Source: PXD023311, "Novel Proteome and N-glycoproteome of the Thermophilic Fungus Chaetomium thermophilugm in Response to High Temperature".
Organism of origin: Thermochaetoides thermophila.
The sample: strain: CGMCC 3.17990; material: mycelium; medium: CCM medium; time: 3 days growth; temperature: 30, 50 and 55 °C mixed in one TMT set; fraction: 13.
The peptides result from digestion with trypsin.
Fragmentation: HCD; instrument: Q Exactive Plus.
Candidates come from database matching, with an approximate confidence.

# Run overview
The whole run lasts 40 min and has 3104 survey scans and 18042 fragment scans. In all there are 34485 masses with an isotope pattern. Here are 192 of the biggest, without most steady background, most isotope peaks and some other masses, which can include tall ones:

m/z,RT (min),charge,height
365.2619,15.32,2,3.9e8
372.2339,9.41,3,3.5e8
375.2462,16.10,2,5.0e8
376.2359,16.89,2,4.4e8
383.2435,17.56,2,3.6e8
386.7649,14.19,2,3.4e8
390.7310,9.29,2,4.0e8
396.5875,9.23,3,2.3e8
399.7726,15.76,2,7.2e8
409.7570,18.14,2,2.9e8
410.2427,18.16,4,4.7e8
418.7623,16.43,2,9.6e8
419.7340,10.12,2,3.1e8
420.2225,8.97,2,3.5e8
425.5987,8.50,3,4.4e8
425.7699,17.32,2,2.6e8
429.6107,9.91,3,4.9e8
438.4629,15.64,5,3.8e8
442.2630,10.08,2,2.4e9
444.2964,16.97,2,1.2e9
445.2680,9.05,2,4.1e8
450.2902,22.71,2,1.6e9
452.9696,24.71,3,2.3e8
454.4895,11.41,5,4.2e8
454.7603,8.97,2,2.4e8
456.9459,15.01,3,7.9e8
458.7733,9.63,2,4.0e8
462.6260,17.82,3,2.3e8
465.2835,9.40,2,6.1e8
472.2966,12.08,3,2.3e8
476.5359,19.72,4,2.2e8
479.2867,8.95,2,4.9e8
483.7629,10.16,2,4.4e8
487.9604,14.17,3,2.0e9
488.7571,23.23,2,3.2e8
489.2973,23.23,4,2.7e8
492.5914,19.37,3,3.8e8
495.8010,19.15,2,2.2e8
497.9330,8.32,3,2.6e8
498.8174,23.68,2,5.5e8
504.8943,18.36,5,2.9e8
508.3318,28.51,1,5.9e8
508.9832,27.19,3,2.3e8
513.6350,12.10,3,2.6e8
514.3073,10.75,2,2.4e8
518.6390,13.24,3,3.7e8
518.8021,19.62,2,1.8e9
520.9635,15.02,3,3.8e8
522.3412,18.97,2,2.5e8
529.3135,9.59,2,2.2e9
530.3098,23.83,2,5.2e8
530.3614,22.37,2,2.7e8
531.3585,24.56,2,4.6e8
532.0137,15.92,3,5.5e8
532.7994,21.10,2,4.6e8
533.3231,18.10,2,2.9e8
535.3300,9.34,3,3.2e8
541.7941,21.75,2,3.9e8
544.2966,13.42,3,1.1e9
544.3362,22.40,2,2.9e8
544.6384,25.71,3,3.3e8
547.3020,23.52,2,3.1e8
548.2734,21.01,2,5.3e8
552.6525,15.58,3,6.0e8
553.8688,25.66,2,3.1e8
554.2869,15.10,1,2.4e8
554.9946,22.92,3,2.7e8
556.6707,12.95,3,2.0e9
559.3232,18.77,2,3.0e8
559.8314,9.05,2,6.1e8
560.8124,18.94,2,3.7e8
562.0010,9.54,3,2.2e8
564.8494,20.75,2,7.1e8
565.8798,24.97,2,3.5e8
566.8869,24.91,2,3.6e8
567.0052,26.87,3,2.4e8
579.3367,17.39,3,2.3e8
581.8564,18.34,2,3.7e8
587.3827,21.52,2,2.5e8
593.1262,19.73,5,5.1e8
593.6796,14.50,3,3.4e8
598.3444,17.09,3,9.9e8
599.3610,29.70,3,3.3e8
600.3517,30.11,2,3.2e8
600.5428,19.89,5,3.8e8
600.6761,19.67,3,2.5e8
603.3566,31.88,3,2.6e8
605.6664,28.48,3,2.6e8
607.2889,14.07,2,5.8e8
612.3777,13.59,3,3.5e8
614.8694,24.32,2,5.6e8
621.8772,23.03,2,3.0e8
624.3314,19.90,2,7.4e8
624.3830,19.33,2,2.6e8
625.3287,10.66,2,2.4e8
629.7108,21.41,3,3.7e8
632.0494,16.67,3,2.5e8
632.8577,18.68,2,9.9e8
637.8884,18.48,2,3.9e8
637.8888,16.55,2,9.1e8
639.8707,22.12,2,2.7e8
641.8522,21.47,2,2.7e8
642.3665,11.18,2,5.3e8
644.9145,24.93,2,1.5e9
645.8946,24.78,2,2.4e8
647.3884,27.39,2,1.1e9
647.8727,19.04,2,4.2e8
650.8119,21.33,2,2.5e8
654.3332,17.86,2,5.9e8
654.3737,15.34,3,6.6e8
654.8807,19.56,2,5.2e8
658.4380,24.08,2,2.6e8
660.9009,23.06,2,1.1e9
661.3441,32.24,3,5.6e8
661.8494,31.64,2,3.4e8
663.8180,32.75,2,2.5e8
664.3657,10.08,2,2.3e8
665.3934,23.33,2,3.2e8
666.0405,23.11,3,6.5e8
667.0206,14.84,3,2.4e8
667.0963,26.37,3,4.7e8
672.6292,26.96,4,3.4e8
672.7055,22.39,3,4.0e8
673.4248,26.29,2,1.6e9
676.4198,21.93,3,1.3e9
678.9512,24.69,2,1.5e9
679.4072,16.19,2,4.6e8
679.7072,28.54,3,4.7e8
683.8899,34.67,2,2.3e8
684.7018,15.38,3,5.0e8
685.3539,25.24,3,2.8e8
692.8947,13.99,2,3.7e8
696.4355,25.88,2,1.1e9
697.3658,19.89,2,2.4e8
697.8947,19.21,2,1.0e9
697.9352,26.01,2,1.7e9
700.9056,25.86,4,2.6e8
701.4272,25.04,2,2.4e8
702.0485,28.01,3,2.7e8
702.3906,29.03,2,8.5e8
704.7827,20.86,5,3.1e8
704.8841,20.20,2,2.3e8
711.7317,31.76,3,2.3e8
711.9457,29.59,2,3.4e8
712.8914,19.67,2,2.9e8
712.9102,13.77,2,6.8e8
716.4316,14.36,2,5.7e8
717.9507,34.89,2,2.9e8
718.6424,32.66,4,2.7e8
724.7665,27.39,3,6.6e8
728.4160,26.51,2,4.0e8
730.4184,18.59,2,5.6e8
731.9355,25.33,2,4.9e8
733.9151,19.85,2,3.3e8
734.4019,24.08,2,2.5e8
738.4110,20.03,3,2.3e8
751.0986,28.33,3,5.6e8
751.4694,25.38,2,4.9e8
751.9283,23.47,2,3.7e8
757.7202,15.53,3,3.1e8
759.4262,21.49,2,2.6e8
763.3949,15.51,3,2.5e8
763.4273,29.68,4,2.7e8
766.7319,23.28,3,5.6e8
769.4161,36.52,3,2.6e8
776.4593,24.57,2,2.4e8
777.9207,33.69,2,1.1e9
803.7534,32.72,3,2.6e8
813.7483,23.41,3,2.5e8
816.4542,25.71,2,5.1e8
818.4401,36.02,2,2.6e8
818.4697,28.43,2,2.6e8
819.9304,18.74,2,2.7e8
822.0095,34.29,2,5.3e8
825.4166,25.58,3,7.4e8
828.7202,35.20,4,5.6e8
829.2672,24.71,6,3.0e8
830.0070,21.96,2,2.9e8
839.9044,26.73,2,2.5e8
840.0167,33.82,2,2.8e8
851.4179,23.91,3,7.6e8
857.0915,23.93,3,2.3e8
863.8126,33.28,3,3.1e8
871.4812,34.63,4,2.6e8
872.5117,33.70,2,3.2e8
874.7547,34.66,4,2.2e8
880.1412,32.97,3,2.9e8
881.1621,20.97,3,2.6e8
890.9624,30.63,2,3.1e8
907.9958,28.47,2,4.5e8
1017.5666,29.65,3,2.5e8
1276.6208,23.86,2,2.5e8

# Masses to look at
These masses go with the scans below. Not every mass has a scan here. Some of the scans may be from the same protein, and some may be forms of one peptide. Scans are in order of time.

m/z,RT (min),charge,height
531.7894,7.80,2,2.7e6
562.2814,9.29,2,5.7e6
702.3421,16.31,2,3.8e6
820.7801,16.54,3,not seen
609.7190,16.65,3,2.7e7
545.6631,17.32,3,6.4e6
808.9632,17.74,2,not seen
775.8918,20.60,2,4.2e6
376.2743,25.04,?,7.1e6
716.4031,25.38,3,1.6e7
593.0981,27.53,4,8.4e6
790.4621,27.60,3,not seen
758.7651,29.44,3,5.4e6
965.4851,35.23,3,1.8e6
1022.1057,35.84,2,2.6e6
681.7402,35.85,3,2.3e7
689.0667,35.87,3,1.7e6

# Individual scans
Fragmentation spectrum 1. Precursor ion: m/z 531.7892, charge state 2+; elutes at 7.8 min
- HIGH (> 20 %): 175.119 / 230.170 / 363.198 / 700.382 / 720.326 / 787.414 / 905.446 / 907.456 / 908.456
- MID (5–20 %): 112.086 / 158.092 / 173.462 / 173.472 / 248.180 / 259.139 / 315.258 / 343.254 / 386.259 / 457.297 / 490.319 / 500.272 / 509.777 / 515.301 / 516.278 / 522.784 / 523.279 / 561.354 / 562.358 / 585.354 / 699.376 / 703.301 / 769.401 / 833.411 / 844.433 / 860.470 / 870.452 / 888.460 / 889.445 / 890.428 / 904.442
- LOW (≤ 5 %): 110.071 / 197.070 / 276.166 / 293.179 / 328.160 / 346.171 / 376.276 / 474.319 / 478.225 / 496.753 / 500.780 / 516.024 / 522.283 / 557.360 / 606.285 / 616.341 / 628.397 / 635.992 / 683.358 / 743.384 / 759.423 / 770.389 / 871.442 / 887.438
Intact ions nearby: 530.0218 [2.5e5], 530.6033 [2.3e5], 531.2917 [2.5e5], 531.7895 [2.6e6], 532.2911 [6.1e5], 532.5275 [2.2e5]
What it could be:
1) (tmt)-INQDSTR 0.99
From: Transcription factor SKN7 (SKN7, G0SB31, Chaetomium thermophilum)
Fragment matches: 112.086 imm R-NH3 | 158.092 y1-NH3 | 175.119 y1 | 230.170 cleaved tag | 259.139 y2-NH3 | 276.166 y2 | 315.258 a1 | 343.254 b1 | 346.171 y3-NH3 | 363.198 y3 | 457.297 b2 | 478.225 y4 | 522.784 prec-H2O(2+) | 523.279 prec-NH3(2+) | 557.360 a3 | 585.354 b3 | 606.285 y5 | 683.358 b4-NH3 | 700.382 b4 | 703.301 y6-NH3 | 720.326 y6 | 759.423 a5 | 769.401 b5-H2O | 770.389 b5-NH3 | 787.414 b5 | 860.470 a6 | 870.452 b6-H2O | 871.442 b6-NH3 | 888.460 b6

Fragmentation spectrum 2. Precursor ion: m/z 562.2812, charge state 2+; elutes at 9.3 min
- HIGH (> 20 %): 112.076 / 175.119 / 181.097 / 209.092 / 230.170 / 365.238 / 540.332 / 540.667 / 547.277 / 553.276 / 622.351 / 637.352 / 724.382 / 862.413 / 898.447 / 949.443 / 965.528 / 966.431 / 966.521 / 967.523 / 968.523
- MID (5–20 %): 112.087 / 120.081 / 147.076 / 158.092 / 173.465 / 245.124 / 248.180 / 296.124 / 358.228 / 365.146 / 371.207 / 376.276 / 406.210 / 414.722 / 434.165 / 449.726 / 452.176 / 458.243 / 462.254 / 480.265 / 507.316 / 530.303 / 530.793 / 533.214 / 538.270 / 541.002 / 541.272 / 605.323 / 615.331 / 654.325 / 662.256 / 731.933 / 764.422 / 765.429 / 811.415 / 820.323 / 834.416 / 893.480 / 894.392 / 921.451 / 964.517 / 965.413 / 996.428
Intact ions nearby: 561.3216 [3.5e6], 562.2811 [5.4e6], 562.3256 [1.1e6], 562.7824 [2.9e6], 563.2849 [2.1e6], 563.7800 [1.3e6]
What it could be: no confident match

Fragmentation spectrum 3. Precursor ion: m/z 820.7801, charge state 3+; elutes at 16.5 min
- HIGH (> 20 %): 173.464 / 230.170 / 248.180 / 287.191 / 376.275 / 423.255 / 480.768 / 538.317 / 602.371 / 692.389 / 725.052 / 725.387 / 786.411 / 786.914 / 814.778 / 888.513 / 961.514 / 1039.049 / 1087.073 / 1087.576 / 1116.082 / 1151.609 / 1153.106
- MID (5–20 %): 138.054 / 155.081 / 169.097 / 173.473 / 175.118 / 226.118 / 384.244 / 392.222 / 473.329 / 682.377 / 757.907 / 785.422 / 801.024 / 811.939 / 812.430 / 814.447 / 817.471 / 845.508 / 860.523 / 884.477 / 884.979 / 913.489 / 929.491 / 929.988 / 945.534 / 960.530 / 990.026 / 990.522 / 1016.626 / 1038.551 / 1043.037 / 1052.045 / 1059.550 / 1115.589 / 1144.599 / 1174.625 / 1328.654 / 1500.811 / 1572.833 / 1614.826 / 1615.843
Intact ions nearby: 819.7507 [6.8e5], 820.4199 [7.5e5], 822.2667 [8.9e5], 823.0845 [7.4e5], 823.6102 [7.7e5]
What it could be:
1) (tmt)-GPPGPGPVGPGSVVDDSRPEK(tmt) via the M+1 peak 0.99
From: Transcription factor SKN7 (SKN7, G0SB31, Chaetomium thermophilum)
Fragment matches: 155.081 internal-PG | 230.170 cleaved tag | 287.191 b1 | 376.275 y1 | 384.244 b2 | 423.255 y5(2+) | 480.768 y6(2+) | 538.317 b4 | 602.371 y3 | 692.389 b6 | 725.052 y20(3+) | 725.387 y20(3+)+i | 757.907 y12(2+) | 786.411 y13(2+) | 786.914 y13(2+)+i | 814.447 prec-H2O(3+) | 814.778 prec-NH3(3+) | 845.508 y5 | 860.523 a8 | 884.477 y15(2+) | 884.979 y15(2+)+i | 888.513 b8 | 929.491 b18(2+) | 929.988 b18(2+)+i | 945.534 b9 | 960.530 y6 | 961.514 y17(2+) | 990.026 y18(2+) | 990.522 y18(2+)+i | 1038.551 y19(2+) | 1039.049 y19(2+)+i | 1087.073 y20(2+) | 1087.576 y20(2+)+i | 1174.625 y8 | 1614.826 b16 | 1615.843 b16+i

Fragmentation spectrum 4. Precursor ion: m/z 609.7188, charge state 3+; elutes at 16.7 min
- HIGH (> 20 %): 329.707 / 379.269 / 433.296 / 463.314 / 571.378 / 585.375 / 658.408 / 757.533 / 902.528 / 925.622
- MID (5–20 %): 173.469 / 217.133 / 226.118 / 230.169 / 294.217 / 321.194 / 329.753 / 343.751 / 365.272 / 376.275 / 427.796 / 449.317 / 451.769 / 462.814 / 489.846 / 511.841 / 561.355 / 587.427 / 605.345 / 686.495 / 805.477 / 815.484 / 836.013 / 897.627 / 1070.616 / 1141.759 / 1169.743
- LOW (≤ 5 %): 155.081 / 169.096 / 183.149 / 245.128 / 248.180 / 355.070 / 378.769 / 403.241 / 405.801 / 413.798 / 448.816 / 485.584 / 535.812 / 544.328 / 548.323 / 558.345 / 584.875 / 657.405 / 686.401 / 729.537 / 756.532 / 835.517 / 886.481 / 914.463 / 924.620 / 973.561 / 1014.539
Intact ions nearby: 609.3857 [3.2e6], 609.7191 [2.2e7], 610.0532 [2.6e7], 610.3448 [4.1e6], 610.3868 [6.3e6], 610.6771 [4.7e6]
What it could be:
1) (tmt)-K(tmt)VAPAPFPQGK(tmt) 0.99
From: 60S ribosomal protein L8 (CTHT_0042550, G0SAJ9, Chaetomium thermophilum)
Fragment matches: 169.096 internal-AP | 217.133 internal-PF-CO | 226.118 internal-PQ | 230.169 cleaved tag | 245.128 internal-PF | 294.217 b1(2+) | 321.194 y4-NH3(2+) | 329.707 y4(2+) | 343.751 b2(2+) | 376.275 y1 | 379.269 b3(2+) | 403.241 y5(2+) | 427.796 b4(2+) | 433.296 y2 | 451.769 y6(2+) | 463.314 b5(2+) | 511.841 b6(2+) | 535.812 y8(2+) | 544.328 y3-NH3 | 561.355 y3 | 585.375 b7(2+) | 587.427 b1 | 658.408 y4 | 686.495 b2 | 729.537 a3 | 757.533 b3 | 805.477 y5 | 897.627 a5 | 902.528 y6 | 925.622 b5 | 973.561 y7 | 1070.616 y8 | 1169.743 b7

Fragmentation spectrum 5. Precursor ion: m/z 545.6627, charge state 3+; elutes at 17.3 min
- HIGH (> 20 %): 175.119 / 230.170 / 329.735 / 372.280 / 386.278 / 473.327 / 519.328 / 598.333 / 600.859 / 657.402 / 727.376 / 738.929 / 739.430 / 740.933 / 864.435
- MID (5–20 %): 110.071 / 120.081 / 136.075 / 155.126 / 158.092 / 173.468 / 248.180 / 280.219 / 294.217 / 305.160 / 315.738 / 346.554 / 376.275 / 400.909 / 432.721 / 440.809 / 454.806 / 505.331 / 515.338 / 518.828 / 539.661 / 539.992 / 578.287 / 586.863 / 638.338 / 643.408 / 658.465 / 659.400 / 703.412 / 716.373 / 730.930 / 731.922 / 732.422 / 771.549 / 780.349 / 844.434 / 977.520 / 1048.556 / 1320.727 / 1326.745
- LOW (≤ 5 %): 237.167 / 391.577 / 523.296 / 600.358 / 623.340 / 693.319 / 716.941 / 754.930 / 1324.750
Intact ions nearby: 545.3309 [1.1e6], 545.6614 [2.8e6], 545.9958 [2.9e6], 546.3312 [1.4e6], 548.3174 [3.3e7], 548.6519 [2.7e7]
What it could be:
1) (tmt)-K(tmt)AIHEYLFR 0.99
From: 40S ribosomal protein s10-like protein (CTHT_0002610, G0RZD8, Chaetomium thermophilum)
Fragment matches: 110.071 imm H | 120.081 imm F | 136.075 imm Y | 158.092 y1-NH3 | 175.119 y1 | 230.170 cleaved tag | 294.217 b1(2+) | 305.160 y2-NH3 | 329.735 b2(2+) | 386.278 b3(2+) | 432.721 y6(2+) | 454.806 b4(2+) | 519.328 b5(2+) | 539.661 prec-H2O(3+) | 539.992 prec-NH3(3+) | 598.333 y4 | 600.859 b6(2+) | 657.402 b7(2+) | 658.465 b2 | 727.376 y5 | 730.930 b8(2+) | 771.549 b3 | 864.435 y6 | 977.520 y7 | 1048.556 y8

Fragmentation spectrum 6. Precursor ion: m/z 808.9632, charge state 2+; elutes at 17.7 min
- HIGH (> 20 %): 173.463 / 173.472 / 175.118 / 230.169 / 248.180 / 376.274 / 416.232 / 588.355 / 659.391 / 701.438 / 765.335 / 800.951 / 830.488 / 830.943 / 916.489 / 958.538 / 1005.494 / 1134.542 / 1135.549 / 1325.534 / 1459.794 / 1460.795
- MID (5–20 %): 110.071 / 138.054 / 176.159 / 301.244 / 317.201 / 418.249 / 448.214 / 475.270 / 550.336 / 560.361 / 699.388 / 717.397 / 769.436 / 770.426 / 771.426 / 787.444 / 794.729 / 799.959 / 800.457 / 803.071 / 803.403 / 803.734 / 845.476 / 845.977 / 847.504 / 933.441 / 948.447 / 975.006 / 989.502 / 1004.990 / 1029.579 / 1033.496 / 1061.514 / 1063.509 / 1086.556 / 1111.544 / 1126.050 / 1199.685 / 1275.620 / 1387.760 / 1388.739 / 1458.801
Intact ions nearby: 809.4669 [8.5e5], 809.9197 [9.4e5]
What it could be:
1) (tmt)-STGLLEQPGEK(tmt) 0.99
From: Transmembrane 9 superfamily member (CTHT_0030340, G0S3R4, Chaetomium thermophilum)
Fragment matches: 230.169 cleaved tag | 317.201 b1 | 376.274 y1 | 418.249 b2 | 475.270 b3 | 560.361 a4 | 588.355 b4 | 659.391 y4 | 701.438 b5 | 769.436 y5-H2O | 770.426 y5-NH3 | 787.444 y5 | 799.959 prec-H2O(2+) | 800.457 prec-NH3(2+) | 830.488 b6 | 916.489 y6 | 958.538 b7 | 1029.579 y7 | 1199.685 y9
Probable second peptide in the scan: (tmt)-ADISTIIRPSSSSDSTESGER (3+, m/z 808.74): 175.118 y1 | 416.232 b2 | 448.214 y4 | 717.397 b5 | 765.335 y7 | 1325.534 y13

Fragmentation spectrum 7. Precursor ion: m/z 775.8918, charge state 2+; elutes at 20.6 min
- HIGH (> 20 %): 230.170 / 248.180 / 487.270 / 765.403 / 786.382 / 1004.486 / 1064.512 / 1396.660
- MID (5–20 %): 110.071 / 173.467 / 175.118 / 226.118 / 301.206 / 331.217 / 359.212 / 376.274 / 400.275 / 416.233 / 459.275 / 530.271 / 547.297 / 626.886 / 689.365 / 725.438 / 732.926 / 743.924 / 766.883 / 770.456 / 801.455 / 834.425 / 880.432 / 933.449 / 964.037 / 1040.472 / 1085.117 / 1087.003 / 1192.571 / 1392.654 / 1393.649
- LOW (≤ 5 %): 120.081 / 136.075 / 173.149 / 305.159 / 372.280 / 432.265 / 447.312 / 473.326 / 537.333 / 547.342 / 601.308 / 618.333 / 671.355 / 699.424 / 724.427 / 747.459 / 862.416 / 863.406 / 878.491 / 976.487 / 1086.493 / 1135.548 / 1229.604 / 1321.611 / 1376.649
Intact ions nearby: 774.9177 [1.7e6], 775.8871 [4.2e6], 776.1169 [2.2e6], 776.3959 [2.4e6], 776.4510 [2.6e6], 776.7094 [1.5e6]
What it could be:
1) (tmt)-EGAPSN(deam)FAPQFR 0.99
From: 40S ribosomal protein s10-like protein (CTHT_0002610, G0RZD8, Chaetomium thermophilum)
Fragment matches: 120.081 imm F | 175.118 y1 | 226.118 internal-PQ | 230.170 cleaved tag | 305.159 y2-NH3 | 331.217 a1 | 359.212 b1 | 416.233 b2 | 459.275 a3 | 487.270 b3 | 530.271 y4-NH3 | 547.297 y4 | 601.308 y5-NH3 | 618.333 y5 | 671.355 b5 | 765.403 y6 | 766.883 prec-H2O(2+) | 786.382 b6 | 863.406 y7-NH3 | 880.432 y7 | 933.449 b7 | 976.487 a8 | 1004.486 b8 | 1064.512 y9 | 1135.548 y10 | 1192.571 y11 | 1229.604 b10

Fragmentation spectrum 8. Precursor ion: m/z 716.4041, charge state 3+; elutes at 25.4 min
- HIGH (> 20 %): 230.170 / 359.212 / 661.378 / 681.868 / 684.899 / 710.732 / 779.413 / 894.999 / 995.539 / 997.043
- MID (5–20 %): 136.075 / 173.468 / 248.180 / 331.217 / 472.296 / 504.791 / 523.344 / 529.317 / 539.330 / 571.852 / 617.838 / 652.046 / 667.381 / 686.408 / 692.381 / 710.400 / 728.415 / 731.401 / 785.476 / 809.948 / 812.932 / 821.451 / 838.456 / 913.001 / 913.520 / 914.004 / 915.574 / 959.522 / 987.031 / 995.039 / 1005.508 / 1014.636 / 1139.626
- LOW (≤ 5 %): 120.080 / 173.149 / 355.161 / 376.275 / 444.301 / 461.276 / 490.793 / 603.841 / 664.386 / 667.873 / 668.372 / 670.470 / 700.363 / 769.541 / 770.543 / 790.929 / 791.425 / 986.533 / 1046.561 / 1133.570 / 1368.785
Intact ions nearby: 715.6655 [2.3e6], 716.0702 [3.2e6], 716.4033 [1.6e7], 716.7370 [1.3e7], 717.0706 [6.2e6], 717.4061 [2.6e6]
What it could be: unknown

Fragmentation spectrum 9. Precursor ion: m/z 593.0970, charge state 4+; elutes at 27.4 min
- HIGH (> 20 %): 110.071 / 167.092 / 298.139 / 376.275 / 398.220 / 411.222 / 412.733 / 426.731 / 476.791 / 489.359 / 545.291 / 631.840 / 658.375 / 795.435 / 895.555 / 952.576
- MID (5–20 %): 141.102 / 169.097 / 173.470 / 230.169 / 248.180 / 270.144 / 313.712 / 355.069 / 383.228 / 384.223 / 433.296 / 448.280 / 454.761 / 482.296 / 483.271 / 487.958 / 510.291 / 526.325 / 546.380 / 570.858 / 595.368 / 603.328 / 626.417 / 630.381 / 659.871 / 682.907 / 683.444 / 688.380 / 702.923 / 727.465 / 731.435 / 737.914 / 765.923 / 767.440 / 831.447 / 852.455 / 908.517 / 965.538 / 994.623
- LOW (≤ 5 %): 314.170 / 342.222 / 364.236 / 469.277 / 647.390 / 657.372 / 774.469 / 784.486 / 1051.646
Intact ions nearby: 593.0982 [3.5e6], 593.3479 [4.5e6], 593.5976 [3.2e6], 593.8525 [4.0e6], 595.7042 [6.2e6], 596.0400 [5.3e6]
What it could be:
1) (tmt)-EWLHLPAE(cam)IVPATHIK(tmt) 0.45
2) (tmt)-EWLH(cam)LPAEIVPATHIK(tmt) 0.20
From: 40S ribosomal protein s10-like protein (CTHT_0002610, G0RZD8, Chaetomium thermophilum), if the peptide is right
Fragment matches (first sequence): 110.071 imm H | 141.102 internal-PA-CO | 169.097 internal-PA | 230.169 cleaved tag | 270.144 internal-PAT | 313.712 y3(2+) | 364.236 y4(2+) | 376.275 y1 | 398.220 b4(2+) | 448.280 y6(2+) | 454.761 b5(2+) | 487.958 y11(3+) | 489.359 y2 | 545.291 b2 | 626.417 y3 | 630.381 a3 | 631.840 b8(2+) | 647.390 y9(2+) | 658.375 b3 | 682.907 y10(2+) | 688.380 b9(2+) | 727.465 y4 | 731.435 y11(2+) | 737.914 b10(2+) | 767.440 a4 | 795.435 b4 | 895.555 y6 | 908.517 b5 | 994.623 y7

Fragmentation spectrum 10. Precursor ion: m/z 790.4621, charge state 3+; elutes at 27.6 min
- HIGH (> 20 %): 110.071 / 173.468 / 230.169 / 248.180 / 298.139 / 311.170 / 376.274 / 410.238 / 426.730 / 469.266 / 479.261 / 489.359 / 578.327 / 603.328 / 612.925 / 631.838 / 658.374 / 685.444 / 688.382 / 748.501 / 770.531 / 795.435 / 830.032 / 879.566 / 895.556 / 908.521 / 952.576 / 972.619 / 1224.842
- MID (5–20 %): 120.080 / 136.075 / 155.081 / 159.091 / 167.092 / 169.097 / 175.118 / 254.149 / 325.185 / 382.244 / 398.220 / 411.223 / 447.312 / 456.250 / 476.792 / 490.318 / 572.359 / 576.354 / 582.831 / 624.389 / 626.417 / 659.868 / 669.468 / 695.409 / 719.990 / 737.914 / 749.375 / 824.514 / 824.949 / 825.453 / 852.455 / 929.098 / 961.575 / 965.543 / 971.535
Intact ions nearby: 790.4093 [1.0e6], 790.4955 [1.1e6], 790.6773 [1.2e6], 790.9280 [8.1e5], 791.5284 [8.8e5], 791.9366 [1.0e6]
What it could be:
1) (tmt)-EWLH(cam)LPAEIVPATHIK(tmt) 0.50
2) (tmt)-EWLHLPAE(cam)IVPATHIK(tmt) 0.10
From: 40S ribosomal protein s10-like protein (CTHT_0002610, G0RZD8, Chaetomium thermophilum), if the peptide is right
Fragment matches (first sequence): 110.071 imm H | 159.091 imm W | 230.169 cleaved tag | 298.139 internal-PAE | 376.274 y1 | 411.223 internal-LPAE | 426.730 b4(2+) | 489.359 y2 | 626.417 y3 | 631.838 b8(2+) | 658.374 b3 | 688.382 b9(2+) | 737.914 b10(2+) | 852.455 b4 | 895.556 y6 | 965.543 b5

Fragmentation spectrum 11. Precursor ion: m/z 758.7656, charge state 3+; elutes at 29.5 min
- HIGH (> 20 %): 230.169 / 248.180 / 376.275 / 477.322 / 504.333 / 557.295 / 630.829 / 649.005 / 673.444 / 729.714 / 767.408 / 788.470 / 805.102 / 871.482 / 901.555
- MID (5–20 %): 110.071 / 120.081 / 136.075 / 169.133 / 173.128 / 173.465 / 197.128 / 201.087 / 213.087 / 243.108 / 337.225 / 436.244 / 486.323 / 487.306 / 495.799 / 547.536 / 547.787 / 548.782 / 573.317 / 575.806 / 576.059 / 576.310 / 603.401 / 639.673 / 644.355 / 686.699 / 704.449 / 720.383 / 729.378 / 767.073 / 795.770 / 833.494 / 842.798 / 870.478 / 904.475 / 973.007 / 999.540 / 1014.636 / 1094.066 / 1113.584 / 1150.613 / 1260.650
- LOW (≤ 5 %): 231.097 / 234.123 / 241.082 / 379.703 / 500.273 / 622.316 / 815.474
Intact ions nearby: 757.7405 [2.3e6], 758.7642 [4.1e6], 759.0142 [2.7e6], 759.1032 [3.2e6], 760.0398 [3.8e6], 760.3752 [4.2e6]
What it could be:
1) (tmt)-QNTANIQNFIIDPVTK(tmt) 0.99
From: ADP-ribosylation factor GTPase-activating protein (CTHT_0054320, G0SBP6, Chaetomium thermophilum)
Fragment matches: 120.081 imm F | 230.169 cleaved tag | 337.225 y4(2+) | 376.275 y1 | 477.322 y2 | 573.317 b3 | 644.355 b4 | 673.444 y4 | 788.470 y5 | 871.482 b6 | 901.555 y6 | 999.540 b7 | 1014.636 y7 | 1113.584 b8 | 1260.650 b9

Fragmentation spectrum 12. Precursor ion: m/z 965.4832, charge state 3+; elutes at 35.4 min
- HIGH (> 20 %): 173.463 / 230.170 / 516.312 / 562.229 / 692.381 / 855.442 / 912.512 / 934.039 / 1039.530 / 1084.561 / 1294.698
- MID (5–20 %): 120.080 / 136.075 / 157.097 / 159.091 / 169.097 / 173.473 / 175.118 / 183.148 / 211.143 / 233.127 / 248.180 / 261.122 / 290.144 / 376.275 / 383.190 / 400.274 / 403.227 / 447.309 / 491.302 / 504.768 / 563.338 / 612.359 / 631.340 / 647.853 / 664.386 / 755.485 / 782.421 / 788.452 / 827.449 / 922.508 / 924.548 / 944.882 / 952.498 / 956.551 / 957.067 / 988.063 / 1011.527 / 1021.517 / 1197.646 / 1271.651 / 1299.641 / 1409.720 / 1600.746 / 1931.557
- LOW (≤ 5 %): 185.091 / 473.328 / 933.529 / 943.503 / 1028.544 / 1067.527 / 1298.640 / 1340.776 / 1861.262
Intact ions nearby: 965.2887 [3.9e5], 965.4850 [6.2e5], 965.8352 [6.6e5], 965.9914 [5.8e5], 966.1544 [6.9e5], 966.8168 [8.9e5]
What it could be:
1) (tmt)-GLYEYPSPYWDPIGDPALDLIDR 0.99
From: Uncharacterized protein (CTHT_0054330, G0SBP7, Chaetomium thermophilum)
Fragment matches: 136.075 imm Y | 157.097 internal-PS-CO | 159.091 imm W | 169.097 internal-PA | 175.118 y1 | 183.148 internal-PI-CO | 185.091 internal-PS | 211.143 internal-PI | 230.170 cleaved tag | 233.127 internal-YP-CO | 261.122 internal-YP | 290.144 y2 | 383.190 internal-DPIG | 400.274 b2 | 403.227 y3 | 516.312 y4 | 562.229 internal-PYWD | 563.338 b3 | 631.340 y5 | 647.853 y12(2+) | 664.386 a4 | 692.381 b4 | 827.449 a5 | 855.442 b5 | 912.512 y8 | 952.498 b6 | 1011.527 a7 | 1021.517 b7-H2O | 1039.530 b7 | 1067.527 y10-NH3 | 1084.561 y10 | 1197.646 y11 | 1271.651 a9 | 1294.698 y12 | 1299.641 b9 | 1409.720 y13 | 1600.746 b11

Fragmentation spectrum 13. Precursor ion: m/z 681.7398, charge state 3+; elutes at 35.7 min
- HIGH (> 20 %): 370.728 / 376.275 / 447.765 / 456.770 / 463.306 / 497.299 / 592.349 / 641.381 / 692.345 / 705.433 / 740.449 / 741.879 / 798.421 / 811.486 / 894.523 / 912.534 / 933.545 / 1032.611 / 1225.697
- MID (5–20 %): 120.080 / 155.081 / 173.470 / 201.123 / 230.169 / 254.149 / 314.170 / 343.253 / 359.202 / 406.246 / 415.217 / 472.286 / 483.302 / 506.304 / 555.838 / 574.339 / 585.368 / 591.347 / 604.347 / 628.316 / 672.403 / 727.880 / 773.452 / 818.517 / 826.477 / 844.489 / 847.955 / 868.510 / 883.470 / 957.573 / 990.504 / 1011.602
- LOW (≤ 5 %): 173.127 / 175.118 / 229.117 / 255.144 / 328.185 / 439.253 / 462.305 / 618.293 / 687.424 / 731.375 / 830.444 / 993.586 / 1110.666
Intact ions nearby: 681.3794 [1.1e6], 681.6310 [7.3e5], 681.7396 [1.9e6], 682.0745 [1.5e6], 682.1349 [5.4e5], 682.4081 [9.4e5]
What it could be:
1) (tmt)-IPSNVATVVDLLESK(tmt) 0.99
From: Acid phosphatase-like protein (CTHT_0001990, G0RZ77, Chaetomium thermophilum)
Fragment matches: 173.127 internal-TV-CO | 201.123 internal-TV | 229.117 internal-DL | 230.169 cleaved tag | 314.170 internal-VVD | 328.185 internal-VDL | 343.253 b1 | 376.275 y1 | 415.217 internal-TVVD | 463.306 y2 | 574.339 y3-H2O | 592.349 y3 | 641.381 b4 | 687.424 y4-H2O | 705.433 y4 | 740.449 b5 | 811.486 b6 | 818.517 y5 | 894.523 b7-H2O | 912.534 b7 | 933.545 y6 | 993.586 b8-H2O | 1011.602 b8 | 1032.611 y7 | 1110.666 b9 | 1225.697 b10

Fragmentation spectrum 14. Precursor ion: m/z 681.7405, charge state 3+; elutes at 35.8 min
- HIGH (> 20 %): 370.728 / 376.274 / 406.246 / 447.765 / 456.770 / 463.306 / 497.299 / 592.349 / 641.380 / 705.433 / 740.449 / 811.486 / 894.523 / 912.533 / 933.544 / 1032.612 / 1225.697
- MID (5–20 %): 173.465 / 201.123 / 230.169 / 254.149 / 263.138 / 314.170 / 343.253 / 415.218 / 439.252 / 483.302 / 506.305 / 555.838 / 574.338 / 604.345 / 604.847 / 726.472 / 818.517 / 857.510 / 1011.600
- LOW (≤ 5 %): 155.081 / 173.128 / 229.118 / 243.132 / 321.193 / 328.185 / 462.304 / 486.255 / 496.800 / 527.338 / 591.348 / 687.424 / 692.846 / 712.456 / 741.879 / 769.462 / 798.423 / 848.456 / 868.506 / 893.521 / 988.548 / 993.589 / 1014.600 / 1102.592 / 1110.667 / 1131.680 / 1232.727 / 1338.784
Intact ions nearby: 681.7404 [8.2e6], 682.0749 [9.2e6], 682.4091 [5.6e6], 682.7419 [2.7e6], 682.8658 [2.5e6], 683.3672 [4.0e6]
The same precursor as scan 13 and at about the same time. The peaks in common include scan 13's b10, y1, y2, y3, y4, y5, y6 and y7.
What it could be:
1) (tmt)-IPSNVATVVDLLESK(tmt) 0.99
From: Acid phosphatase-like protein (CTHT_0001990, G0RZ77, Chaetomium thermophilum)
Fragment matches: 173.128 internal-TV-CO | 201.123 internal-TV | 229.118 internal-DL | 230.169 cleaved tag | 243.132 internal-LE | 314.170 internal-VVD | 328.185 internal-VDL | 343.253 b1 | 376.274 y1 | 415.218 internal-TVVD | 463.306 y2 | 527.338 b3 | 574.338 y3-H2O | 592.349 y3 | 641.380 b4 | 687.424 y4-H2O | 705.433 y4 | 712.456 a5 | 740.449 b5 | 811.486 b6 | 818.517 y5 | 894.523 b7-H2O | 912.533 b7 | 933.544 y6 | 993.589 b8-H2O | 1011.600 b8 | 1014.600 y7-H2O | 1032.612 y7 | 1110.667 b9 | 1131.680 y8 | 1225.697 b10 | 1232.727 y9 | 1338.784 b11

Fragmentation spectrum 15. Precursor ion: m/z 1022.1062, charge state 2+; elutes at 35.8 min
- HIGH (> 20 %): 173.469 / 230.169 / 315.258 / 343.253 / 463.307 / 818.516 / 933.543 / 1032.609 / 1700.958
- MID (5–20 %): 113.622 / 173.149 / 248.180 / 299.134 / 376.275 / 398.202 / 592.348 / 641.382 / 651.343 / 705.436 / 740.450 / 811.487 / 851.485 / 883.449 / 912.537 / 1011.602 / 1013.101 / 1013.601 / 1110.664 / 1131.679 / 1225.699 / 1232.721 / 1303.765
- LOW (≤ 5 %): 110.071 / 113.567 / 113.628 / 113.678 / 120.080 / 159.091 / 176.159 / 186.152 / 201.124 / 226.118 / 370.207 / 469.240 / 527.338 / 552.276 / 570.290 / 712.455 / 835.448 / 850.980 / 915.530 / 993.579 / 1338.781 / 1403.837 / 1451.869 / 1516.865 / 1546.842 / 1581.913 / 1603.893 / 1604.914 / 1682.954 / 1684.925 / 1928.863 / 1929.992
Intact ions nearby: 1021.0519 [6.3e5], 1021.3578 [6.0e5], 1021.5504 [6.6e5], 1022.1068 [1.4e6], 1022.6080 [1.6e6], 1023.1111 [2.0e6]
Same neutral mass as scan 13, in a different charge state and at about the same time. The peaks in common include that scan's b10, y1, y2, y3, y4, y5, y6 and y7.
What it could be:
1) (tmt)-IPSNVATVVDLLESK(tmt) 0.99
From: Acid phosphatase-like protein (CTHT_0001990, G0RZ77, Chaetomium thermophilum)
Fragment matches: 201.124 internal-TV | 230.169 cleaved tag | 299.134 internal-PSN | 315.258 a1 | 343.253 b1 | 376.275 y1 | 398.202 internal-PSNV | 463.307 y2 | 469.240 internal-PSNVA | 527.338 b3 | 570.290 internal-PSNVAT | 592.348 y3 | 641.382 b4 | 705.436 y4 | 712.455 a5 | 740.450 b5 | 811.487 b6 | 818.516 y5 | 850.980 y14(2+) | 851.485 y14(2+)+i | 912.537 b7 | 915.530 y6-H2O | 933.543 y6 | 993.579 b8-H2O | 1011.602 b8 | 1013.101 prec-H2O(2+) | 1013.601 prec-NH3(2+) | 1032.609 y7 | 1110.664 b9 | 1131.679 y8 | 1225.699 b10 | 1232.721 y9 | 1303.765 y10 | 1338.781 b11 | 1451.869 b12 | 1516.865 y12 | 1603.893 y13 | 1682.954 y14-H2O | 1700.958 y14

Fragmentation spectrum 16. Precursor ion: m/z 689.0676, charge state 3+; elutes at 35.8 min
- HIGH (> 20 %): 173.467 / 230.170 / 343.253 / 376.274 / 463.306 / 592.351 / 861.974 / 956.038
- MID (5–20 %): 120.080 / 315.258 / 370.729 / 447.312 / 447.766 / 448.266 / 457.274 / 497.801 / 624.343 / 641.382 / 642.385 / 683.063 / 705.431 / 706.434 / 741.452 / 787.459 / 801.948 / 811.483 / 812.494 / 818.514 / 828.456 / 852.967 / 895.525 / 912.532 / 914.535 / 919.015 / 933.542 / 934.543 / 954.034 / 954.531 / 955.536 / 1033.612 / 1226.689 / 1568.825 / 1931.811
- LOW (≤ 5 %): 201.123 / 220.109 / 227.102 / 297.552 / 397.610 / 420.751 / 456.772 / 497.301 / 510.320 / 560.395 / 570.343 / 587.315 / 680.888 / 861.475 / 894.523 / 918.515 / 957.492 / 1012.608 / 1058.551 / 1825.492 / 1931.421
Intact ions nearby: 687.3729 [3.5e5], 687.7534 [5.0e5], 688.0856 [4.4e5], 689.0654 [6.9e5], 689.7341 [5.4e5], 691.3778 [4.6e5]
Relative to scan 14, this peptide measures about 21.98 Da heavier. The peaks in common include that scan's b4, b6, b7, y1, y2, y3, y4 and y5.
What it could be:
1) (tmt)-IPSNVATVVDLLESK(tmt), carrying a sodium ion in place of a proton (+21.982 Da) at an undetermined site 0.90
From: Acid phosphatase-like protein (CTHT_0001990, G0RZ77, Chaetomium thermophilum)
Fragment matches: 201.123 internal-TV | 230.170 cleaved tag | 315.258 a1 | 343.253 b1 | 376.274 y1 | 463.306 y2 | 592.351 y3 | 641.382 b4 | 683.063 prec-H2O(3+) | 705.431 y4 | 811.483 b6 | 818.514 y5 | 852.967 y14-H2O(2+) | 861.974 y14(2+) | 894.523 b7-H2O | 912.532 b7

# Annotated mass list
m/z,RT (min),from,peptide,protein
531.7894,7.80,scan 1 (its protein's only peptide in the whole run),(tmt)-INQDSTR,SKN7 (rests on one peptide)
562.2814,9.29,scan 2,unknown,-
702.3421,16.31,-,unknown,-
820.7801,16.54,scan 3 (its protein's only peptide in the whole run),(tmt)-GPPGPGPVGPGSVVDDSRPEK(tmt) via the M+1 peak,SKN7 (rests on one peptide)
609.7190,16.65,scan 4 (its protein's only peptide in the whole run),(tmt)-K(tmt)VAPAPFPQGK(tmt),60S ribosomal protein L8 (G0SAJ9) (rests on one peptide)
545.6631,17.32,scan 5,(tmt)-K(tmt)AIHEYLFR,40S ribosomal protein s10-like protein (G0RZD8)
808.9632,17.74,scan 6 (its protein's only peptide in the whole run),(tmt)-STGLLEQPGEK(tmt),Transmembrane 9 superfamily member (G0S3R4) (rests on one peptide)
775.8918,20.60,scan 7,(tmt)-EGAPSN(deam)FAPQFR,40S ribosomal protein s10-like protein (G0RZD8)
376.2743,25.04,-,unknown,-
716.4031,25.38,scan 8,unknown,-
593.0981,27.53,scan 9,(tmt)-EWLHLPAE(cam)IVPATHIK(tmt) (only a guess),"40S ribosomal protein s10-like protein (G0RZD8), if the peptide is right"
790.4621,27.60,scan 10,(tmt)-EWLH(cam)LPAEIVPATHIK(tmt) (uncertain),"40S ribosomal protein s10-like protein (G0RZD8), if the peptide is right"
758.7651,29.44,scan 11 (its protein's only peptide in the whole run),(tmt)-QNTANIQNFIIDPVTK(tmt),ADP-ribosylation factor GTPase-activating protein (G0SBP6) (rests on one peptide)
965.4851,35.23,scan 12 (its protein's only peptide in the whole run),(tmt)-GLYEYPSPYWDPIGDPALDLIDR,Uncharacterized protein (G0SBP7) (rests on one peptide)
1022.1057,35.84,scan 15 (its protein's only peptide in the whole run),(tmt)-IPSNVATVVDLLESK(tmt),Acid phosphatase-like protein (G0RZ77) (rests on one peptide)
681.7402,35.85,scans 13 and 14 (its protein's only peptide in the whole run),(tmt)-IPSNVATVVDLLESK(tmt),Acid phosphatase-like protein (G0RZ77) (rests on one peptide)
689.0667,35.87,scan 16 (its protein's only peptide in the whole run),(tmt)-IPSNVATVVDLLESK(tmt) with a sodium ion in place of a proton (+21.982 Da) (unlocalised),Acid phosphatase-like protein (G0RZ77) (rests on one peptide)

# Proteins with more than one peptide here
- Scans 1 and 3: 2 peptides of Transcription factor SKN7 (SKN7, G0SB31, Chaetomium thermophilum). These scans cover residues 436-442 and 716-736 of its 765 residues.
- Scans 5 and 7: 2 peptides of 40S ribosomal protein s10-like protein (CTHT_0002610, G0RZD8, Chaetomium thermophilum). These scans cover residues 9-17 and 135-146 of its 159 residues. Scans 9 and 10 may belong here too.